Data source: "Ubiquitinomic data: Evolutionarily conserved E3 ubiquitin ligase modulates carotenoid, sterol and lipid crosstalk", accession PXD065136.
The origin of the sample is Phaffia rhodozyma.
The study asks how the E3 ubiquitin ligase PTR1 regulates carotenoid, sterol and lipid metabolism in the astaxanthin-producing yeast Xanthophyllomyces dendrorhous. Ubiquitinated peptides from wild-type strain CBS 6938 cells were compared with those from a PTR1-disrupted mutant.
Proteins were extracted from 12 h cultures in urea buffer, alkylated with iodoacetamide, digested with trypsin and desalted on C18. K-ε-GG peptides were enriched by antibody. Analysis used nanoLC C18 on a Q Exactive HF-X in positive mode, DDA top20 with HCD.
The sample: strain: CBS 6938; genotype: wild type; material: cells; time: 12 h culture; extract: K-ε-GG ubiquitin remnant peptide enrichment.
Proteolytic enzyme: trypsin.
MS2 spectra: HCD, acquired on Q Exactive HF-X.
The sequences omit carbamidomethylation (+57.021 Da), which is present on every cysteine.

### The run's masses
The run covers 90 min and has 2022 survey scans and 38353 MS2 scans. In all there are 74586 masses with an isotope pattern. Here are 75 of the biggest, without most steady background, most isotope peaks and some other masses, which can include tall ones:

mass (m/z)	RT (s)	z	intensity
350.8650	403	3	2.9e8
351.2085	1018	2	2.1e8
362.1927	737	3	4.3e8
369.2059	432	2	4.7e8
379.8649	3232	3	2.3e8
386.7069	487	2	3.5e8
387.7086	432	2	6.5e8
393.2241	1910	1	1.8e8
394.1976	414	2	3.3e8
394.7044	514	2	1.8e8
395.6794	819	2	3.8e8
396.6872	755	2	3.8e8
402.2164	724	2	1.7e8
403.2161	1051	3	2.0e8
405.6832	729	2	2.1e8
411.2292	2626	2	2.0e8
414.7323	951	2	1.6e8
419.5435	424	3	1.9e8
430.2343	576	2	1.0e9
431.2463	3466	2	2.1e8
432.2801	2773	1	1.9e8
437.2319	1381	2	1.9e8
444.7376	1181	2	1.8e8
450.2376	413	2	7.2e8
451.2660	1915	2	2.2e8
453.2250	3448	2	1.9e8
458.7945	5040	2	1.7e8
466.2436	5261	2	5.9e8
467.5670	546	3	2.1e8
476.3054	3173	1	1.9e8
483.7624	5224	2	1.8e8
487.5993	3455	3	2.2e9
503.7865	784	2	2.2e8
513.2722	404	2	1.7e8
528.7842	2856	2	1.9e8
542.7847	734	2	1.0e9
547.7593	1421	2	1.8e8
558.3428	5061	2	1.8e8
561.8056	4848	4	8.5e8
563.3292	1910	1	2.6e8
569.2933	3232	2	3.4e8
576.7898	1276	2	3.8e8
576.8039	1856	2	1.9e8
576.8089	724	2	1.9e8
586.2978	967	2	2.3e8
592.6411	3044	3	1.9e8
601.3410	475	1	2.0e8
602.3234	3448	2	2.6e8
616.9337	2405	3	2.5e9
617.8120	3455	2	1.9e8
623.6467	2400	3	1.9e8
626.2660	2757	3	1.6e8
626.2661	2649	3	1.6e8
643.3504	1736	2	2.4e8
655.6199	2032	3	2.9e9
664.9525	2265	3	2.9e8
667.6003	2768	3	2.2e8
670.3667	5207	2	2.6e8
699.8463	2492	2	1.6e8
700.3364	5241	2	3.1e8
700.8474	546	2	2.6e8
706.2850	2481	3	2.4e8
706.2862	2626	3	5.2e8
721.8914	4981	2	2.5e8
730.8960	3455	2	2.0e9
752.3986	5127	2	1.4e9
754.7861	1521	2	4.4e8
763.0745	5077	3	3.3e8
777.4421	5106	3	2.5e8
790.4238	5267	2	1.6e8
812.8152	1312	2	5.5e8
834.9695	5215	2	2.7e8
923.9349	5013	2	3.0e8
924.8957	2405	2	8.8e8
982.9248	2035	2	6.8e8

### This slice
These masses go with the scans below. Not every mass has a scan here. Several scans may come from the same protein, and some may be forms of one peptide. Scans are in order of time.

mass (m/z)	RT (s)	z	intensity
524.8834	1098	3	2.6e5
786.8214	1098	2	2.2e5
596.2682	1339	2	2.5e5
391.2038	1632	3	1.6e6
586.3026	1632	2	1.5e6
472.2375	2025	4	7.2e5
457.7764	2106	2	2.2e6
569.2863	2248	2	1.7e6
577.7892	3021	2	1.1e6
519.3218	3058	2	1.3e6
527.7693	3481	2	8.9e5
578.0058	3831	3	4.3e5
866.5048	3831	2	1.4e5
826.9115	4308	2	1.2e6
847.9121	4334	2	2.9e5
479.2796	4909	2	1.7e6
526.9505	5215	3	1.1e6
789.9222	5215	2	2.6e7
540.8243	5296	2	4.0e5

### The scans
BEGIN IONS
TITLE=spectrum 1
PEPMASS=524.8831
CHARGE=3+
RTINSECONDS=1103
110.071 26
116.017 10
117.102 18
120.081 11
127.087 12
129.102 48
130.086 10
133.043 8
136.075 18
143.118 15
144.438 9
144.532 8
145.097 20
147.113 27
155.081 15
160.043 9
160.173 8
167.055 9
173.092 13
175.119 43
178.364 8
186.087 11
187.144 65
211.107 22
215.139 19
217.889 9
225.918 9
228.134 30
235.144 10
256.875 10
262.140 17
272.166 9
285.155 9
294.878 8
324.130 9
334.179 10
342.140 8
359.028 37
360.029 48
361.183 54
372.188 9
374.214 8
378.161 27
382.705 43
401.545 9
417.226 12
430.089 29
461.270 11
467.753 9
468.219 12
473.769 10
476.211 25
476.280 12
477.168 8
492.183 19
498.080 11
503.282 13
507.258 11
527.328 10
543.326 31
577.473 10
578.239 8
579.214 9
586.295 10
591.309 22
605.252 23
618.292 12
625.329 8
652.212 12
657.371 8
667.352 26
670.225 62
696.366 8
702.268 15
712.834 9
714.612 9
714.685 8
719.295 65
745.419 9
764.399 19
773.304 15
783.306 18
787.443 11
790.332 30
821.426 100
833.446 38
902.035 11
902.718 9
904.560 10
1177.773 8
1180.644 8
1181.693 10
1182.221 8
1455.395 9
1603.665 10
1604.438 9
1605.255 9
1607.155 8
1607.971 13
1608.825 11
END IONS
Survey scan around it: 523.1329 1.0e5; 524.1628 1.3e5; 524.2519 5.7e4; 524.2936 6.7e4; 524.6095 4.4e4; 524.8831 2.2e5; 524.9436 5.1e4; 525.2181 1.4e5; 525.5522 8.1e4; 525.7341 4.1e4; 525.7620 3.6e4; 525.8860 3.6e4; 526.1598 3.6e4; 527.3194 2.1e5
Fragment matches: 175.119 [y1], 361.183 [y3], 476.211 [y4], 605.252 [y5], 719.295 [y6], 790.332 [y7], 324.130 [b3], 670.225 [b6], 783.306 [b7], 702.268 [y6-NH3], 773.304 [y7-NH3], 492.183 [b5-H2O], 652.212 [b6-H2O], 110.071 [H immonium], 133.043 [C(cam) immonium]
Plausible peptides: {"EGHADCIANEDGER": 0.99}

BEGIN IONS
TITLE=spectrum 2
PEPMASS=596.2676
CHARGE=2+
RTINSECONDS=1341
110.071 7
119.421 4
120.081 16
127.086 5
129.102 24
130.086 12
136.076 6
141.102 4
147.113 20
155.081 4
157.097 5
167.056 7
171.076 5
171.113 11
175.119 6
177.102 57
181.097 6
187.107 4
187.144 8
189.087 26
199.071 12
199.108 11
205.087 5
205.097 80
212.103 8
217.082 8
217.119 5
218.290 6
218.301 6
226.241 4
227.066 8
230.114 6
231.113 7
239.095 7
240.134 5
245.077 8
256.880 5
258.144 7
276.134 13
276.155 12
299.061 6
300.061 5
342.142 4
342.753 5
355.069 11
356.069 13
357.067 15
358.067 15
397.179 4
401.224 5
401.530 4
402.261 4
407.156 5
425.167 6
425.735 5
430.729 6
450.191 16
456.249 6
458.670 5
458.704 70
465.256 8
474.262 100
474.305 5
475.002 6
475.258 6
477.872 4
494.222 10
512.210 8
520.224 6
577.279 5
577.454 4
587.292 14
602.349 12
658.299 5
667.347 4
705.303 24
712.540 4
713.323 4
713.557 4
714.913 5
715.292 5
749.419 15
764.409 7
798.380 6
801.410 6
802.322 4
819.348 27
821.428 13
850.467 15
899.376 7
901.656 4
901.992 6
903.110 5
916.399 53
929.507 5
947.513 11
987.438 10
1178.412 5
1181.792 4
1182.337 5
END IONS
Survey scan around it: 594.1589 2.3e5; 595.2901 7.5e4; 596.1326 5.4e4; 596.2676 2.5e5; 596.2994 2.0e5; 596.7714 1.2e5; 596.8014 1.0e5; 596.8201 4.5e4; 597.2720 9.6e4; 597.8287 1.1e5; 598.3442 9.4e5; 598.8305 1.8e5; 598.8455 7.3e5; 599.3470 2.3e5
Fragment matches: 147.113 [y1], 276.155 [y2], 520.224 [y4], 705.303 [y6], 819.348 [y7], 916.399 [y8], 458.704 [y8²⁺], 987.438 [y9], 494.222 [y9²⁺], 205.097 [b2], 276.134 [b3], 129.102 [y1-H2O], 130.086 [y1-NH3], 258.144 [y2-H2O], 802.322 [y7-NH3], 899.376 [y8-NH3], 450.191 [y8-NH3²⁺], 177.102 [a2], 512.210 [int. PNGQD], 120.081 [F immonium]
Plausible peptides: {"GFAPNGQDEEK": 0.99}
Further peaks fit a co-eluting peptide: EDPTFKPTEK (2+, m/z 596.30): 245.077 [b2], 602.349 [y5], 749.419 [y6], 850.467 [y7], 947.513 [y8]

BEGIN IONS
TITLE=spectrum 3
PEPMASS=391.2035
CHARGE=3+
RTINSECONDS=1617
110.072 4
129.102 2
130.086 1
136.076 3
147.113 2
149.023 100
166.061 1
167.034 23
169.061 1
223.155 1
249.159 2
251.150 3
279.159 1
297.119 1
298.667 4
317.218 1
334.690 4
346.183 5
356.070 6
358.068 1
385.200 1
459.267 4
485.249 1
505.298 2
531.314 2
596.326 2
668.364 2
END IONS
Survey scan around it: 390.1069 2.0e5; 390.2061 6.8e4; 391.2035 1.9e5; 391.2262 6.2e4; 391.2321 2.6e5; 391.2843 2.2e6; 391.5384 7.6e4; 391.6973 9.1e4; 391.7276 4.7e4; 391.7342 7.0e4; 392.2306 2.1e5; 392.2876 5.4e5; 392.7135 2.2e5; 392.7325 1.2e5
Fragment matches: 346.183 [y4], 459.267 [y5], 596.326 [y6], 298.667 [y6²⁺], 485.249 [y9-NH3²⁺], 169.061 [b2-NH3], 297.119 [b3-NH3], 385.200 [prec-H2O³⁺], 110.072 [H immonium], 136.076 [Y immonium]
Plausible peptides: {"QGQYVHLGGGR": 0.90}

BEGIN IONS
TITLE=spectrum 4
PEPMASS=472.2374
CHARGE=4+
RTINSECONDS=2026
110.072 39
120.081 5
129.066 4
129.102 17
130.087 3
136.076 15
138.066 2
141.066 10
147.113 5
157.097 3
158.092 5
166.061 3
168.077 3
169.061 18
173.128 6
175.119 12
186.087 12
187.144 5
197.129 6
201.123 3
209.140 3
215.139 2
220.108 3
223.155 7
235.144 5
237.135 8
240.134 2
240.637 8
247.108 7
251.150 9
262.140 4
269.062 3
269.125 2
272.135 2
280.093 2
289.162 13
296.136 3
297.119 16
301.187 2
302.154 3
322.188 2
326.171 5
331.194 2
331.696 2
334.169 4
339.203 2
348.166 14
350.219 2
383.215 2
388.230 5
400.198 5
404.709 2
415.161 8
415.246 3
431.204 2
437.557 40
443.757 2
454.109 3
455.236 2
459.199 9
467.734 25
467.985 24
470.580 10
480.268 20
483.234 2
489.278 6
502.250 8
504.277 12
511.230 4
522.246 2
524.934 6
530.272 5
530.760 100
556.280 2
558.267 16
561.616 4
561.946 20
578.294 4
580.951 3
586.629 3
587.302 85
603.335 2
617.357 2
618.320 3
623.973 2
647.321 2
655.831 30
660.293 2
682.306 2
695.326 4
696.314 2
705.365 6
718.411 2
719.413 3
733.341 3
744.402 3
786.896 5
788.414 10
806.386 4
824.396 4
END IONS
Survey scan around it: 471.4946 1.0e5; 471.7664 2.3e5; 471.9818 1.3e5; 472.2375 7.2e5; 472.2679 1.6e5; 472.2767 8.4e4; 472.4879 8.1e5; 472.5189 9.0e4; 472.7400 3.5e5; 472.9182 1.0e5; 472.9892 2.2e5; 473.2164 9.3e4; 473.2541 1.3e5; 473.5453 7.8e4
Fragment matches: 175.119 [y1], 289.162 [y3], 388.230 [y4], 489.278 [y5], 618.320 [y6], 733.341 [y7], 502.250 [y10²⁺], 530.760 [y11²⁺], 587.302 [y12²⁺], 655.831 [y13²⁺], 437.557 [y13³⁺], 705.365 [y14²⁺], 470.580 [y14³⁺], 786.896 [y15²⁺], 524.934 [y15³⁺], 586.629 [y17³⁺], 186.087 [b2], 272.135 [y3-NH3], 522.246 [y11-NH3²⁺], 578.294 [y12-H2O²⁺], 647.321 [y13-NH3²⁺], 168.077 [b2-H2O], 169.061 [b2-NH3], 296.136 [b3-H2O], 297.119 [b3-NH3], 459.199 [b4-H2O], 558.267 [b5-H2O], 695.326 [b6-H2O], 696.314 [b6-NH3], 348.166 [b6-H2O²⁺], 404.709 [b7-H2O²⁺], 158.092 [a2], 467.734 [prec-H2O⁴⁺], 467.985 [prec-NH3⁴⁺], 129.102 [int. VG-CO], 157.097 [int. VG], 173.128 [int. TV-CO], 201.123 [int. TV], 209.140 [int. VH-CO], 223.155 [int. HL-CO], 237.135 [int. VH], 251.150 [int. HL], 350.219 [int. VHL], 400.198 [int. YVH], 110.072 [H immonium], 136.076 [Y immonium]
Plausible peptides: {"QGQYVHLGGGRDETVGGR": 0.99}

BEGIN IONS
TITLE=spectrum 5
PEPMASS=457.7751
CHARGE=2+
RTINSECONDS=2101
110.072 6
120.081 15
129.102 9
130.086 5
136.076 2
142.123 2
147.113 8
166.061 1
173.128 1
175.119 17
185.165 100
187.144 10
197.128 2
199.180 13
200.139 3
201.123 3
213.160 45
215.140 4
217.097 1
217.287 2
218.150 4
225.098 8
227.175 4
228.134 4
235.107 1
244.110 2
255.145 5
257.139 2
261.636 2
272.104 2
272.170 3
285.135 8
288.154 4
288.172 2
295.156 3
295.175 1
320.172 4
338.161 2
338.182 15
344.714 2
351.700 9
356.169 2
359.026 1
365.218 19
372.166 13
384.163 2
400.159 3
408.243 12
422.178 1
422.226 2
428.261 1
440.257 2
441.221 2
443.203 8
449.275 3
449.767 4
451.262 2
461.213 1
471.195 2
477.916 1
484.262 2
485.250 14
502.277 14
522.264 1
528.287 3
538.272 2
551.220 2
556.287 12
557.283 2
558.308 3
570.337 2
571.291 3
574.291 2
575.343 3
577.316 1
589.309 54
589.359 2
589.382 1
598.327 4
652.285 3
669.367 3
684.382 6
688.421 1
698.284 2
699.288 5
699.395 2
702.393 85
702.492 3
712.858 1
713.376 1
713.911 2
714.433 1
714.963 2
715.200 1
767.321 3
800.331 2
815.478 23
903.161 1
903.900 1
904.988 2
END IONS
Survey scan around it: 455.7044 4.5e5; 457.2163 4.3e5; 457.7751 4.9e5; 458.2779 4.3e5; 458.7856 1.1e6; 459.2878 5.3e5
Fragment matches: 147.113 [y1], 218.150 [y2], 365.218 [y3], 502.277 [y4], 589.309 [y5], 295.156 [y5²⁺], 702.393 [y6], 351.700 [y6²⁺], 815.478 [y7], 408.243 [y7²⁺], 213.160 [b2], 129.102 [y1-H2O], 130.086 [y1-NH3], 200.139 [y2-H2O], 201.123 [y2-NH3], 485.250 [y4-NH3], 684.382 [y6-H2O], 185.165 [a2], 199.180 [int. LI-CO], 225.098 [int. SH], 227.175 [int. LI], 257.139 [int. HF-CO], 285.135 [int. HF], 320.172 [int. ISH-H2O], 338.182 [int. ISH], 356.169 [int. HFA], 372.166 [int. SHF], 443.203 [int. SHFA], 110.072 [H immonium], 120.081 [F immonium]
Plausible peptides: {"VLISHFAK": 0.99}

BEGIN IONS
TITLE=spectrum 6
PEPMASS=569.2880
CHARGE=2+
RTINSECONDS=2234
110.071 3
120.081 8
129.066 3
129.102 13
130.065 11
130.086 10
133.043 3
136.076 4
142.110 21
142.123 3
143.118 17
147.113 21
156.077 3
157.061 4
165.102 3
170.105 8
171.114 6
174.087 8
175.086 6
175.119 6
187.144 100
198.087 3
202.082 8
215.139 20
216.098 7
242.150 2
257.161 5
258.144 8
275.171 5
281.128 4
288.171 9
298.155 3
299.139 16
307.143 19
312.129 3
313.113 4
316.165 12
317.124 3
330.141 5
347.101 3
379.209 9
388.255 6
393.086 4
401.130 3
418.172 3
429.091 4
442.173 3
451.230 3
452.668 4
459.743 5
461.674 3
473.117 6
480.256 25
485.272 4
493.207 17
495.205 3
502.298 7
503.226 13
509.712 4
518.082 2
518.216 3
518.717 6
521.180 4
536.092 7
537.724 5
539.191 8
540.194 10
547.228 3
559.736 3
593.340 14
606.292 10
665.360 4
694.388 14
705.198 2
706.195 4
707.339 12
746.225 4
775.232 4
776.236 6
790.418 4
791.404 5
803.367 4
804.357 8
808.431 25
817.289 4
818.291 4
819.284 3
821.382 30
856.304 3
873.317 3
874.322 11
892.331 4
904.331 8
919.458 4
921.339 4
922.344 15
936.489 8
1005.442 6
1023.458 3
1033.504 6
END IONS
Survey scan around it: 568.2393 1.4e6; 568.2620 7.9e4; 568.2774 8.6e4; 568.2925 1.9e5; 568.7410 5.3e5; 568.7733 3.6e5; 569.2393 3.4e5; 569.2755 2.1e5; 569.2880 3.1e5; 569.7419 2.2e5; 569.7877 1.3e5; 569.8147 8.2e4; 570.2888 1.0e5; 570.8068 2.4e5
Fragment matches: 175.119 [y1], 379.209 [y3], 480.256 [y4], 593.340 [y5], 694.388 [y6], 808.431 [y7], 936.489 [y8], 202.082 [b2], 330.141 [b3], 288.171 [y5-H2O²⁺], 790.418 [y7-H2O], 791.404 [y7-NH3], 919.458 [y8-NH3], 459.743 [y8-H2O²⁺], 312.129 [b3-H2O], 313.113 [b3-NH3], 174.087 [a2], 120.081 [F immonium]
Plausible peptides: {"NSQNTITGFR": 0.99}

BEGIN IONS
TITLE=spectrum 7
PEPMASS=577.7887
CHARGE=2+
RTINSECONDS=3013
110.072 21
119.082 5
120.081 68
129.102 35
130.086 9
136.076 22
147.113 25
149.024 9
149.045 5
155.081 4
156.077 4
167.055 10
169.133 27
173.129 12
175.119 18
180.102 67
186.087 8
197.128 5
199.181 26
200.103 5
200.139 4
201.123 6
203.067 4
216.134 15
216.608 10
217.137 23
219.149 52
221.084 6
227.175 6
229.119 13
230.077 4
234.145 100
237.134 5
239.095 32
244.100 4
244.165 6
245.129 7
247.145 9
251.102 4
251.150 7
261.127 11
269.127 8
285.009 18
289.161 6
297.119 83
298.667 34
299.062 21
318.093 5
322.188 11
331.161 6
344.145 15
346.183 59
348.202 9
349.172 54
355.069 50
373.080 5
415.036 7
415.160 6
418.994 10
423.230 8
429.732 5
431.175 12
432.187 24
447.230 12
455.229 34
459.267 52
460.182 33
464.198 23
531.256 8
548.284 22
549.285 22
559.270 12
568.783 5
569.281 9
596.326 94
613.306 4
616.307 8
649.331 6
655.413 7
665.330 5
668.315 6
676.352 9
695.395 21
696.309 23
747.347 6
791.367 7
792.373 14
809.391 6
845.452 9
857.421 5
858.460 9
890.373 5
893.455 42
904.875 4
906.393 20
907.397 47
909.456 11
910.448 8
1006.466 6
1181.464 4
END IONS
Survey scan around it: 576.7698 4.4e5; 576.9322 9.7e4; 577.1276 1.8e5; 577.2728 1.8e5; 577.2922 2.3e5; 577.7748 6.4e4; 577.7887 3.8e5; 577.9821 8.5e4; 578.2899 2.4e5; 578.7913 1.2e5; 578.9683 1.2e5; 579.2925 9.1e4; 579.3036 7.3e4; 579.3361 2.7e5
Compared with scan 3, this peptide measures about 17.03 Da lighter. Shared peaks include scan 3's y4, y5, y6 and y6²⁺.
Fragment matches: 175.119 [y1], 289.161 [y3], 346.183 [y4], 459.267 [y5], 596.326 [y6], 298.667 [y6²⁺], 695.395 [y7], 348.202 [y7²⁺], 858.460 [y8], 429.732 [y8²⁺], 297.119 [b3], 460.182 [b4], 696.309 [b6], 809.391 [b7], 792.373 [b7-NH3], 269.127 [a3], 432.187 [a4], 668.315 [a6], 568.783 [prec-H2O²⁺], 110.072 [H immonium], 136.076 [Y immonium]
Plausible peptides: {"(-17.03)-QGQYVHLGGGR": 0.99}

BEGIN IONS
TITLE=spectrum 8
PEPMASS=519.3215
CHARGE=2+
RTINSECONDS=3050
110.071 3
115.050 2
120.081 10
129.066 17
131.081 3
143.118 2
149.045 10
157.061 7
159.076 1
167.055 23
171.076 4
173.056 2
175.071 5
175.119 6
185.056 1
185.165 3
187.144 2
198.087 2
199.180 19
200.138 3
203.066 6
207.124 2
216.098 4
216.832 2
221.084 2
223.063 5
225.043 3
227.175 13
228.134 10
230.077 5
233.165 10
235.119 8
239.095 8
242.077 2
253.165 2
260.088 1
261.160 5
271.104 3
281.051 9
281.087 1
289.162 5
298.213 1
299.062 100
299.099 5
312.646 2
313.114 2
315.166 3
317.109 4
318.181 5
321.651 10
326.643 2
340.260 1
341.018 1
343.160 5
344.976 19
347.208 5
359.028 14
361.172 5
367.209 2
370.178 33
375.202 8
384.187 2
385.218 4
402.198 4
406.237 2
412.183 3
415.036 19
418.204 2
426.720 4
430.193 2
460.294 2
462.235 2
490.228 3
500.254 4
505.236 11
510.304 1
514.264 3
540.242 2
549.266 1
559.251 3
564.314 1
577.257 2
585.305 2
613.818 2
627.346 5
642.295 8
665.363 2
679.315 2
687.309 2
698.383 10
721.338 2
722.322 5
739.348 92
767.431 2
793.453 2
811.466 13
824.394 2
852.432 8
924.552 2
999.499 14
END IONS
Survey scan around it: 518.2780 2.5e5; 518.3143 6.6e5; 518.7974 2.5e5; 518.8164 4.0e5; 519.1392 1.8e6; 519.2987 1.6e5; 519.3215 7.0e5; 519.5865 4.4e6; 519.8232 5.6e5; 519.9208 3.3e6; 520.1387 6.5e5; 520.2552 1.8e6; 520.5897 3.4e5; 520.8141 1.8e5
Fragment matches: 385.218 [y3], 514.264 [y4], 627.346 [y5], 698.383 [y6], 811.466 [y7], 406.237 [y7²⁺], 924.552 [y8], 227.175 [b2], 340.260 [b3], 367.209 [y3-H2O], 793.453 [y7-H2O], 199.180 [a2], 110.071 [H immonium]
Plausible peptides: {"LLLAIEHTK": 0.90}
Further peaks fit a co-eluting peptide: GASDGGIFIPHSENR (3+, m/z 519.59): 129.066 [b2], 175.119 [y1], 216.098 [b3], 289.162 [y2], 418.204 [y3], 505.236 [y4], 642.295 [y5], 739.348 [y6], 852.432 [y7], 999.499 [y8]

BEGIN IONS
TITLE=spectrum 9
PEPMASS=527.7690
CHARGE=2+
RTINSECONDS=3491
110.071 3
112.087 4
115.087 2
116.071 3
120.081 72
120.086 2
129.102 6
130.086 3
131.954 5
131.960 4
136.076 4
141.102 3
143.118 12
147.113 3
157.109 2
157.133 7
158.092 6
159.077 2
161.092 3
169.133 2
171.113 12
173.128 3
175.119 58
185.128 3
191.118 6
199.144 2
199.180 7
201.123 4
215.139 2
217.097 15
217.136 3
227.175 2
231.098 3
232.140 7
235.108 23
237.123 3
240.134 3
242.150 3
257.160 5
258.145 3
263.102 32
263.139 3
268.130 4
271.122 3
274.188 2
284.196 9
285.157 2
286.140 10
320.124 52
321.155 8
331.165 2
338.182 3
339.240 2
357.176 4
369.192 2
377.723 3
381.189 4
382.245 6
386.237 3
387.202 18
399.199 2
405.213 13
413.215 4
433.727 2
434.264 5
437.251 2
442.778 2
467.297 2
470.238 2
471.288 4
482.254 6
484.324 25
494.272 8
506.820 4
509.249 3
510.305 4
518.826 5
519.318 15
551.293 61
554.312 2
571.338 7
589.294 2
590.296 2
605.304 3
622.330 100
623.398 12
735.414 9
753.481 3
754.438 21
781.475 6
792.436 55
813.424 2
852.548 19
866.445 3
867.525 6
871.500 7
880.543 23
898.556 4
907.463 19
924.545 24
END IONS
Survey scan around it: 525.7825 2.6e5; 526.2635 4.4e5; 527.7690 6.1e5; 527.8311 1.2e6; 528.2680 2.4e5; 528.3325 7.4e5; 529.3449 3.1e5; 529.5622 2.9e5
Fragment matches: 175.119 [y1], 338.182 [y2], 437.251 [y3], 494.272 [y4], 551.293 [y5], 622.330 [y6], 735.414 [y7], 792.436 [y8], 907.463 [y9], 263.102 [b2], 320.124 [b3], 157.109 [y1-H2O], 158.092 [y1-NH3], 321.155 [y2-NH3], 605.304 [y6-NH3], 235.108 [a2], 143.118 [int. GL-CO], 157.133 [int. LA-CO], 171.113 [int. GL], 185.128 [int. LA], 242.150 [int. GLA], 263.139 [int. VY], 285.157 [int. AGGV], 286.140 [int. DGL], 357.176 [int. DGLA], 112.087 [R-NH3 immonium], 120.081 [F immonium], 136.076 [Y immonium]
Plausible peptides: {"FDGLAGGVYR": 0.99}

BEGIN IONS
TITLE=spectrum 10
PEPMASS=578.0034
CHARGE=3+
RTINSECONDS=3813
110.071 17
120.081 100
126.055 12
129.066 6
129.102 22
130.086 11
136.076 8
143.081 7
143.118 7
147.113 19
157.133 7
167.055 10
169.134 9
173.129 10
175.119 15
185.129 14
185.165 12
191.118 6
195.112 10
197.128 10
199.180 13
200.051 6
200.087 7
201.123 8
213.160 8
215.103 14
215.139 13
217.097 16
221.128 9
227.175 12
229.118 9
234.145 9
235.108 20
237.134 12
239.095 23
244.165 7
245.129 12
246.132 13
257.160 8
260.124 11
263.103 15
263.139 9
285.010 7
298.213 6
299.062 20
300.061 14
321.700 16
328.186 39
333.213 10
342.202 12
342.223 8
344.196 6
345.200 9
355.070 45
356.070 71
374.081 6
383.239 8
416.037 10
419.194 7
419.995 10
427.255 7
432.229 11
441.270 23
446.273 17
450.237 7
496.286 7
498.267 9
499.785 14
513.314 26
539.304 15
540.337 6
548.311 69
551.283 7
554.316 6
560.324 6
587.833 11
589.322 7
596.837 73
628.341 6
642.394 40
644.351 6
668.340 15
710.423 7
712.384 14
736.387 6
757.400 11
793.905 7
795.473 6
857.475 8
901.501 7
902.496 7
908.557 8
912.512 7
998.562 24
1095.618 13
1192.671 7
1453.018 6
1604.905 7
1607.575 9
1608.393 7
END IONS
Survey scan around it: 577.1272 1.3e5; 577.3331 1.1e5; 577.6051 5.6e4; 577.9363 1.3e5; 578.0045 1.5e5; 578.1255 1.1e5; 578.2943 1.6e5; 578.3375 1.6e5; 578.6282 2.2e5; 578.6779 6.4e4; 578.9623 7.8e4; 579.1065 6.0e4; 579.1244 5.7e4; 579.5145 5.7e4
Fragment matches: 147.113 [y1], 446.273 [y3], 642.394 [y5], 321.700 [y5²⁺], 901.501 [y8], 998.562 [y9], 499.785 [y9²⁺], 1095.618 [y10], 548.311 [y10²⁺], 1192.671 [y11], 596.837 [y11²⁺], 215.103 [b2], 328.186 [b3], 441.270 [b4], 540.337 [b5], 129.102 [y1-H2O], 130.086 [y1-NH3], 539.304 [y10-H2O²⁺], 587.833 [y11-H2O²⁺], 260.124 [int. SAT], 342.202 [int. DIL], 450.237 [int. PPPSA], 496.286 [int. PVGK(+114.04)], 551.283 [int. PPPSAT]
Plausible peptides: {"VDILVPPPSATPVGK(+114.04)K": 0.99}

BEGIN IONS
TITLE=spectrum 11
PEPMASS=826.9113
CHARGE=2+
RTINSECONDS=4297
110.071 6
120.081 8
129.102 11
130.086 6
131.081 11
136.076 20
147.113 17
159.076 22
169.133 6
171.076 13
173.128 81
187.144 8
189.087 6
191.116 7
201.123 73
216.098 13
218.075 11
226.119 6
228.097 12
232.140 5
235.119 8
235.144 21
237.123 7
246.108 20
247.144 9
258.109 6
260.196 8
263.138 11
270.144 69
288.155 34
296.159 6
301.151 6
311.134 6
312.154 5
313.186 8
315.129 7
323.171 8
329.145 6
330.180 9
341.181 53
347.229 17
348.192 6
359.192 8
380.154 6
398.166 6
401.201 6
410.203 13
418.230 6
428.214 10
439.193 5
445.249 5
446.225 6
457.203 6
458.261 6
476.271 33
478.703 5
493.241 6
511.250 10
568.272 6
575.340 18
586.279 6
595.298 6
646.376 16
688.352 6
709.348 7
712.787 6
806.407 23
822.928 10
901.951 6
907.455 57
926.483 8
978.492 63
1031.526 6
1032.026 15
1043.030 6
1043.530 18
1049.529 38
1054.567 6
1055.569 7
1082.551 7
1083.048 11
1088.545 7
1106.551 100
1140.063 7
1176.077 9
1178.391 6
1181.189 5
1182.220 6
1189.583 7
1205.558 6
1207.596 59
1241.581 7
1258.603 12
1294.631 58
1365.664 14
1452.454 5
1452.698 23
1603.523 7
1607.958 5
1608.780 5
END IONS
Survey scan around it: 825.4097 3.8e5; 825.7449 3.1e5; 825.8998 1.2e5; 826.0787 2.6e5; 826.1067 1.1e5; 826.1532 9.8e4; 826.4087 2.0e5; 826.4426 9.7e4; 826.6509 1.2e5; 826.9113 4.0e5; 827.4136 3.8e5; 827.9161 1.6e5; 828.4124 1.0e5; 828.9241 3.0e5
Fragment matches: 147.113 [y1], 260.196 [y2], 347.229 [y3], 476.271 [y4], 575.340 [y5], 646.376 [y6], 806.407 [y7], 907.455 [y8], 978.492 [y9], 1049.529 [y10], 1106.551 [y11], 1207.596 [y12], 1294.631 [y13], 1365.664 [y14], 1452.698 [y15], 201.123 [b2], 288.155 [b3], 359.192 [b4], 446.225 [b5], 129.102 [y1-H2O], 130.086 [y1-NH3], 458.261 [y4-H2O], 1031.526 [y10-H2O], 1088.545 [y11-H2O], 1189.583 [y12-H2O], 595.298 [y12-H2O²⁺], 270.144 [b3-H2O], 341.181 [b4-H2O], 428.214 [b5-H2O], 586.279 [b7-H2O], 173.128 [a2], 418.230 [a5], 131.081 [int. SA-CO], 159.076 [int. SA], 171.076 [int. ST-H2O], 189.087 [int. ST], 228.097 [int. SAS-H2O], 246.108 [int. SAS], 301.151 [int. TGAA]
Plausible peptides: {"SLSASTGAATCAVESLK": 0.99}

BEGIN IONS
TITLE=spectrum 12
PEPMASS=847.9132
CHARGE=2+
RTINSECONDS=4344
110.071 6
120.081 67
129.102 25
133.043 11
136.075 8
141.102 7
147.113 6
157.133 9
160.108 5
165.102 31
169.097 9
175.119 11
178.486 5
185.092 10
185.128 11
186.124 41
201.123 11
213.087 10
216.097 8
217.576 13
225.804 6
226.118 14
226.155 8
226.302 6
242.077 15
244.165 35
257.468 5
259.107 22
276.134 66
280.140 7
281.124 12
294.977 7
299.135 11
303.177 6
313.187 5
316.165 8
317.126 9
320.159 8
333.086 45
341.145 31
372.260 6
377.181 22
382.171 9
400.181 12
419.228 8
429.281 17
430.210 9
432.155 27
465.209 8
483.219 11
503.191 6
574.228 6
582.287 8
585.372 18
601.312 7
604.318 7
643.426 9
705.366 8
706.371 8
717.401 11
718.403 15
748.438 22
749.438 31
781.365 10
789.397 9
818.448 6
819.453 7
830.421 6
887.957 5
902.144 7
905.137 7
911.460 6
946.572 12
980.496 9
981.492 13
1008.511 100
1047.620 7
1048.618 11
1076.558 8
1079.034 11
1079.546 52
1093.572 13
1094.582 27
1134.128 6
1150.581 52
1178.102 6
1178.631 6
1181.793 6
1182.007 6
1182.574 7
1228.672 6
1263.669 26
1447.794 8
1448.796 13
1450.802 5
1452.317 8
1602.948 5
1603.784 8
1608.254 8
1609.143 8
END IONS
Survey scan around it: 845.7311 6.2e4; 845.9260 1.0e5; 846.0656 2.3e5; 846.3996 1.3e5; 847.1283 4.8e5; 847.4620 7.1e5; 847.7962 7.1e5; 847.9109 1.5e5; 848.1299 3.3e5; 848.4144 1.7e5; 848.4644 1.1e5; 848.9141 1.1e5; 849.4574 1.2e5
Fragment matches: 175.119 [y1], 303.177 [y2], 911.460 [y8], 1008.511 [y9], 1079.546 [y10], 1150.581 [y11], 1263.669 [y12], 333.086 [b3], 432.155 [b4], 317.126 [int. GCV], 430.210 [int. GCVI], 120.081 [F immonium], 133.043 [C(cam) immonium]
Plausible peptides: {"DGCVIAAPSSFTSVQR": 0.99}

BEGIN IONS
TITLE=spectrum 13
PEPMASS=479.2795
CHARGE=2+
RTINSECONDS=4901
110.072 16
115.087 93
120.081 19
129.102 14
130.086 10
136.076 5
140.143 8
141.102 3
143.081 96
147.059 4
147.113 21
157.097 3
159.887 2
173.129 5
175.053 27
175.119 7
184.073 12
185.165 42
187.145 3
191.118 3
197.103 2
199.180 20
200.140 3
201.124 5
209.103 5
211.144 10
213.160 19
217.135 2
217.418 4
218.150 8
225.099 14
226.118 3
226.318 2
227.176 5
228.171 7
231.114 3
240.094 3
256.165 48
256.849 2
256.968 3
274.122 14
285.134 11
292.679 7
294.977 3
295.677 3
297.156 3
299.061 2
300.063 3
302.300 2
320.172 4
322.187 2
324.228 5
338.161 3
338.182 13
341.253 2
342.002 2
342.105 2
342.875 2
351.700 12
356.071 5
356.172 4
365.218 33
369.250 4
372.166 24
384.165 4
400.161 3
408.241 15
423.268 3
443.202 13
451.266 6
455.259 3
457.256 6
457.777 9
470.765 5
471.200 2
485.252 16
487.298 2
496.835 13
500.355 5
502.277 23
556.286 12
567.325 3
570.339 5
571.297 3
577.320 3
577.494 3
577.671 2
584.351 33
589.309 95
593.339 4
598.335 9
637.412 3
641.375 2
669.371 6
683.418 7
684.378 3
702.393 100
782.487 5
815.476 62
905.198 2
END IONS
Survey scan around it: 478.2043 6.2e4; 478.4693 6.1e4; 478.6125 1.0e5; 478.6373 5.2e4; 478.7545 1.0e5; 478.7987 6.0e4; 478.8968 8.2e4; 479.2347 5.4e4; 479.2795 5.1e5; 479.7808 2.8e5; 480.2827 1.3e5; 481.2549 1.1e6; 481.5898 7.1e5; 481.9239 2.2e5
Against scan 5, the neutral mass is about 43.01 Da heavier. The peaks in common include that scan's y2, y3, y4, y5, y6, y6²⁺, y7 and y7²⁺. Moved by the same mass: scan 5's b2 to 256.165.
Fragment matches: 147.113 [y1], 218.150 [y2], 365.218 [y3], 502.277 [y4], 589.309 [y5], 702.393 [y6], 351.700 [y6²⁺], 815.476 [y7], 408.241 [y7²⁺], 143.081 [b1], 256.165 [b2], 369.250 [b3], 593.339 [b5], 129.102 [y1-H2O], 130.086 [y1-NH3], 200.140 [y2-H2O], 201.124 [y2-NH3], 485.252 [y4-NH3], 571.297 [y5-H2O], 684.378 [y6-H2O], 115.087 [a1], 228.171 [a2], 341.253 [a3], 470.765 [prec-NH3²⁺], 197.103 [int. SH-CO], 199.180 [int. LI-CO], 225.099 [int. SH], 227.176 [int. LI], 285.134 [int. HF], 320.172 [int. ISH-H2O], 338.182 [int. ISH], 356.172 [int. HFA], 372.166 [int. SHF], 443.202 [int. SHFA], 451.266 [int. LISH], 110.072 [H immonium], 120.081 [F immonium]
Plausible peptides: {"(+43.01)-VLISHFAK": 0.85}

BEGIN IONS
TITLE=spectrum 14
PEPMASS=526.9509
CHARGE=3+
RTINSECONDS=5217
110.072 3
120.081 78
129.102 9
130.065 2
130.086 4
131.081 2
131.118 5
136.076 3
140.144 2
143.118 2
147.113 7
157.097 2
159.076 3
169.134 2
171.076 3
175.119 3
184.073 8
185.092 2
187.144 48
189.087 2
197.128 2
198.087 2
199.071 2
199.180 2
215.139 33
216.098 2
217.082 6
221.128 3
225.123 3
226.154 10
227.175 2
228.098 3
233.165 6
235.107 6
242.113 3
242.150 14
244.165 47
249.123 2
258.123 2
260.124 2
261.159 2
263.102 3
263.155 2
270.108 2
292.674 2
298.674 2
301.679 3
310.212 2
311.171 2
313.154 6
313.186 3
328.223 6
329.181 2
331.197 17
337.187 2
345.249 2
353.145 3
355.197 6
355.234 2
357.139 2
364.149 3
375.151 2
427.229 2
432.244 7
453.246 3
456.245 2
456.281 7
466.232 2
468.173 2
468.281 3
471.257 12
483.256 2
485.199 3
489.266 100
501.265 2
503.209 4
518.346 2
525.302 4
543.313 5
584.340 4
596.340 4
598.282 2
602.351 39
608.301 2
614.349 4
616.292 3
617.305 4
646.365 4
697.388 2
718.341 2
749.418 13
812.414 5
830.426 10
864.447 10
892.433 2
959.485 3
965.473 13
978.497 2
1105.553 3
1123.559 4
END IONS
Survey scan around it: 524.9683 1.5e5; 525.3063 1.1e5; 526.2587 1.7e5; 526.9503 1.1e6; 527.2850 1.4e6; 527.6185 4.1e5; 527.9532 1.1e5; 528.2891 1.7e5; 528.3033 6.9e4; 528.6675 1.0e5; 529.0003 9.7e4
Fragment matches: 147.113 [y1], 244.165 [y2], 331.197 [y3], 432.244 [y4], 489.266 [y5], 602.351 [y6], 301.679 [y6²⁺], 749.418 [y7], 864.447 [y8], 1123.559 [y11], 215.139 [b2], 328.223 [b3], 456.281 [b4], 543.313 [b5], 614.349 [b6], 830.426 [b8], 129.102 [y1-H2O], 130.086 [y1-NH3], 226.154 [y2-H2O], 313.186 [y3-H2O], 157.097 [y3-H2O²⁺], 471.257 [y5-H2O], 584.340 [y6-H2O], 292.674 [y6-H2O²⁺], 1105.553 [y11-H2O], 617.305 [y12-H2O²⁺], 197.128 [b2-H2O], 310.212 [b3-H2O], 525.302 [b5-H2O], 596.340 [b6-H2O], 697.388 [b7-H2O], 812.414 [b8-H2O], 959.485 [b9-H2O], 187.144 [a2], 131.081 [int. SA-CO], 159.076 [int. SA], 171.076 [int. TS-H2O], 185.092 [int. SP], 189.087 [int. TS], 198.087 [int. QS-H2O], 199.071 [int. TD-H2O], 199.180 [int. LL-CO], 216.098 [int. QS], 217.082 [int. TD], 227.175 [int. LL], 233.165 [int. FL-CO], 235.107 [int. DF-CO], 242.113 [int. SAT-H2O], 242.150 [int. LQ], 260.124 [int. SAT], 261.159 [int. FL], 263.102 [int. DF], 311.171 [int. LQS-H2O], 329.181 [int. LQS], 355.234 [int. LLQ], 364.149 [int. TDF], 375.151 [int. SATD], 120.081 [F immonium]
Plausible peptides: {"TLLQSATDFLGTSPK": 0.99}

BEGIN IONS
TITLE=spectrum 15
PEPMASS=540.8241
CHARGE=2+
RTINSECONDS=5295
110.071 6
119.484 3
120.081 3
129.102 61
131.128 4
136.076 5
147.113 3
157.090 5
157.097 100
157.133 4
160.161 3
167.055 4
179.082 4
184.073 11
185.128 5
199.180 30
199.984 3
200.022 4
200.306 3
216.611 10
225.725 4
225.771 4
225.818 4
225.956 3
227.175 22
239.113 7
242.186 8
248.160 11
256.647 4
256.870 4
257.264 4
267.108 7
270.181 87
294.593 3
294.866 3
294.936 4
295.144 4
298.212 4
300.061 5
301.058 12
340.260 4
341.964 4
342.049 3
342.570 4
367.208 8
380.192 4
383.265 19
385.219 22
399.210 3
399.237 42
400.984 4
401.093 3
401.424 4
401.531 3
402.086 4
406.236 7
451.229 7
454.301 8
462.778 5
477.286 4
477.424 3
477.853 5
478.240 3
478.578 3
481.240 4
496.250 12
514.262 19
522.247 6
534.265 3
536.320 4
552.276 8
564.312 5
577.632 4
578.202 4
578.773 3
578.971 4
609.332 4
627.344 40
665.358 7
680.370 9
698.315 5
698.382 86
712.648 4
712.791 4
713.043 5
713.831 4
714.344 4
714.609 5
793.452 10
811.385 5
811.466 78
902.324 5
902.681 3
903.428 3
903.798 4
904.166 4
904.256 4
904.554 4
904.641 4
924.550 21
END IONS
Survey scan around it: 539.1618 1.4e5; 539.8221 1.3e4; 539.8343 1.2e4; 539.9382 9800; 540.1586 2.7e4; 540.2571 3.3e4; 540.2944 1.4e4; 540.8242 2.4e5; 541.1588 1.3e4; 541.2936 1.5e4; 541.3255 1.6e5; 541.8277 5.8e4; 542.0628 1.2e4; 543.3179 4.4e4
Relative to scan 8, the neutral mass is about 43.01 Da heavier. The peaks in common include scan 8's y3, y4, y5, y6, y7, y7²⁺ and y8. Moved by the same mass: that scan's b2 to 270.181, b3 to 383.265.
Fragment matches: 147.113 [y1], 248.160 [y2], 385.219 [y3], 514.262 [y4], 627.344 [y5], 698.382 [y6], 811.466 [y7], 406.236 [y7²⁺], 924.550 [y8], 462.778 [y8²⁺], 157.097 [b1], 270.181 [b2], 383.265 [b3], 454.301 [b4], 367.208 [y3-H2O], 496.250 [y4-H2O], 609.332 [y5-H2O], 680.370 [y6-H2O], 793.452 [y7-H2O], 129.102 [a1], 242.186 [a2], 157.133 [int. LA-CO], 185.128 [int. LA], 199.180 [int. LL-CO], 227.175 [int. LL], 239.113 [int. HT], 267.108 [int. EH], 298.212 [int. LLA], 380.192 [int. IEH], 451.229 [int. AIEH], 481.240 [int. IEHT], 110.071 [H immonium]
Plausible peptides: {"(+43.01)-LLLAIEHTK": 0.90}

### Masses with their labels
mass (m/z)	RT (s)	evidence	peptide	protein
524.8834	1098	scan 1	EGHADCIANEDGER	ER membrane protein complex subunit 1 (A0A0F7SGE8)
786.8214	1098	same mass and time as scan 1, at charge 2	EGHADCIANEDGER	ER membrane protein complex subunit 1 (A0A0F7SGE8)
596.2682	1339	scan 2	GFAPNGQDEEK	ER membrane protein complex subunit 1 (A0A0F7SGE8)
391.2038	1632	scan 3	QGQYVHLGGGR	ER membrane protein complex subunit 1 (A0A0F7SGE8)
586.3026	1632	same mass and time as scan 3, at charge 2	QGQYVHLGGGR	ER membrane protein complex subunit 1 (A0A0F7SGE8)
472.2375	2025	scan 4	QGQYVHLGGGRDETVGGR	ER membrane protein complex subunit 1 (A0A0F7SGE8)
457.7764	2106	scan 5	VLISHFAK	ER membrane protein complex subunit 1 (A0A0F7SGE8)
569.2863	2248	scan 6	NSQNTITGFR	ER membrane protein complex subunit 1 (A0A0F7SGE8)
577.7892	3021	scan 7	(-17.03)-QGQYVHLGGGR	ER membrane protein complex subunit 1 (A0A0F7SGE8)
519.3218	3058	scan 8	LLLAIEHTK	ER membrane protein complex subunit 1 (A0A0F7SGE8)
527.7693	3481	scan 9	FDGLAGGVYR	ER membrane protein complex subunit 1 (A0A0F7SGE8)
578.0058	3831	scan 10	VDILVPPPSATPVGK(+114.04)K	ER membrane protein complex subunit 1 (A0A0F7SGE8)
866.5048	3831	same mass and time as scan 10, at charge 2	VDILVPPPSATPVGK(+114.04)K	ER membrane protein complex subunit 1 (A0A0F7SGE8)
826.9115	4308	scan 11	SLSASTGAATCAVESLK	ER membrane protein complex subunit 1 (A0A0F7SGE8)
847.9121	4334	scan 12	DGCVIAAPSSFTSVQR	ER membrane protein complex subunit 1 (A0A0F7SGE8)
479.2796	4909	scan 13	(+43.01)-VLISHFAK	ER membrane protein complex subunit 1 (A0A0F7SGE8)
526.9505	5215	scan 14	TLLQSATDFLGTSPK	ER membrane protein complex subunit 1 (A0A0F7SGE8)
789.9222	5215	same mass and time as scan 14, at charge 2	TLLQSATDFLGTSPK	ER membrane protein complex subunit 1 (A0A0F7SGE8)
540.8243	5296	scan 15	(+43.01)-LLLAIEHTK	ER membrane protein complex subunit 1 (A0A0F7SGE8)

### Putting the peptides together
- Scans 1, 2, 3, 4, 5, 6, 7, 8, 9, 10, 11, 12, 13, 14 and 15: 12 peptides of ER membrane protein complex subunit 1 (A0A0F7SGE8, Phaffia rhodozyma). These scans cover residues 26-39, 65-74, 110-125, 163-193, 233-243, 267-284, 289-296, 328-336, 338-354 and 368-377 of its 1514 residues.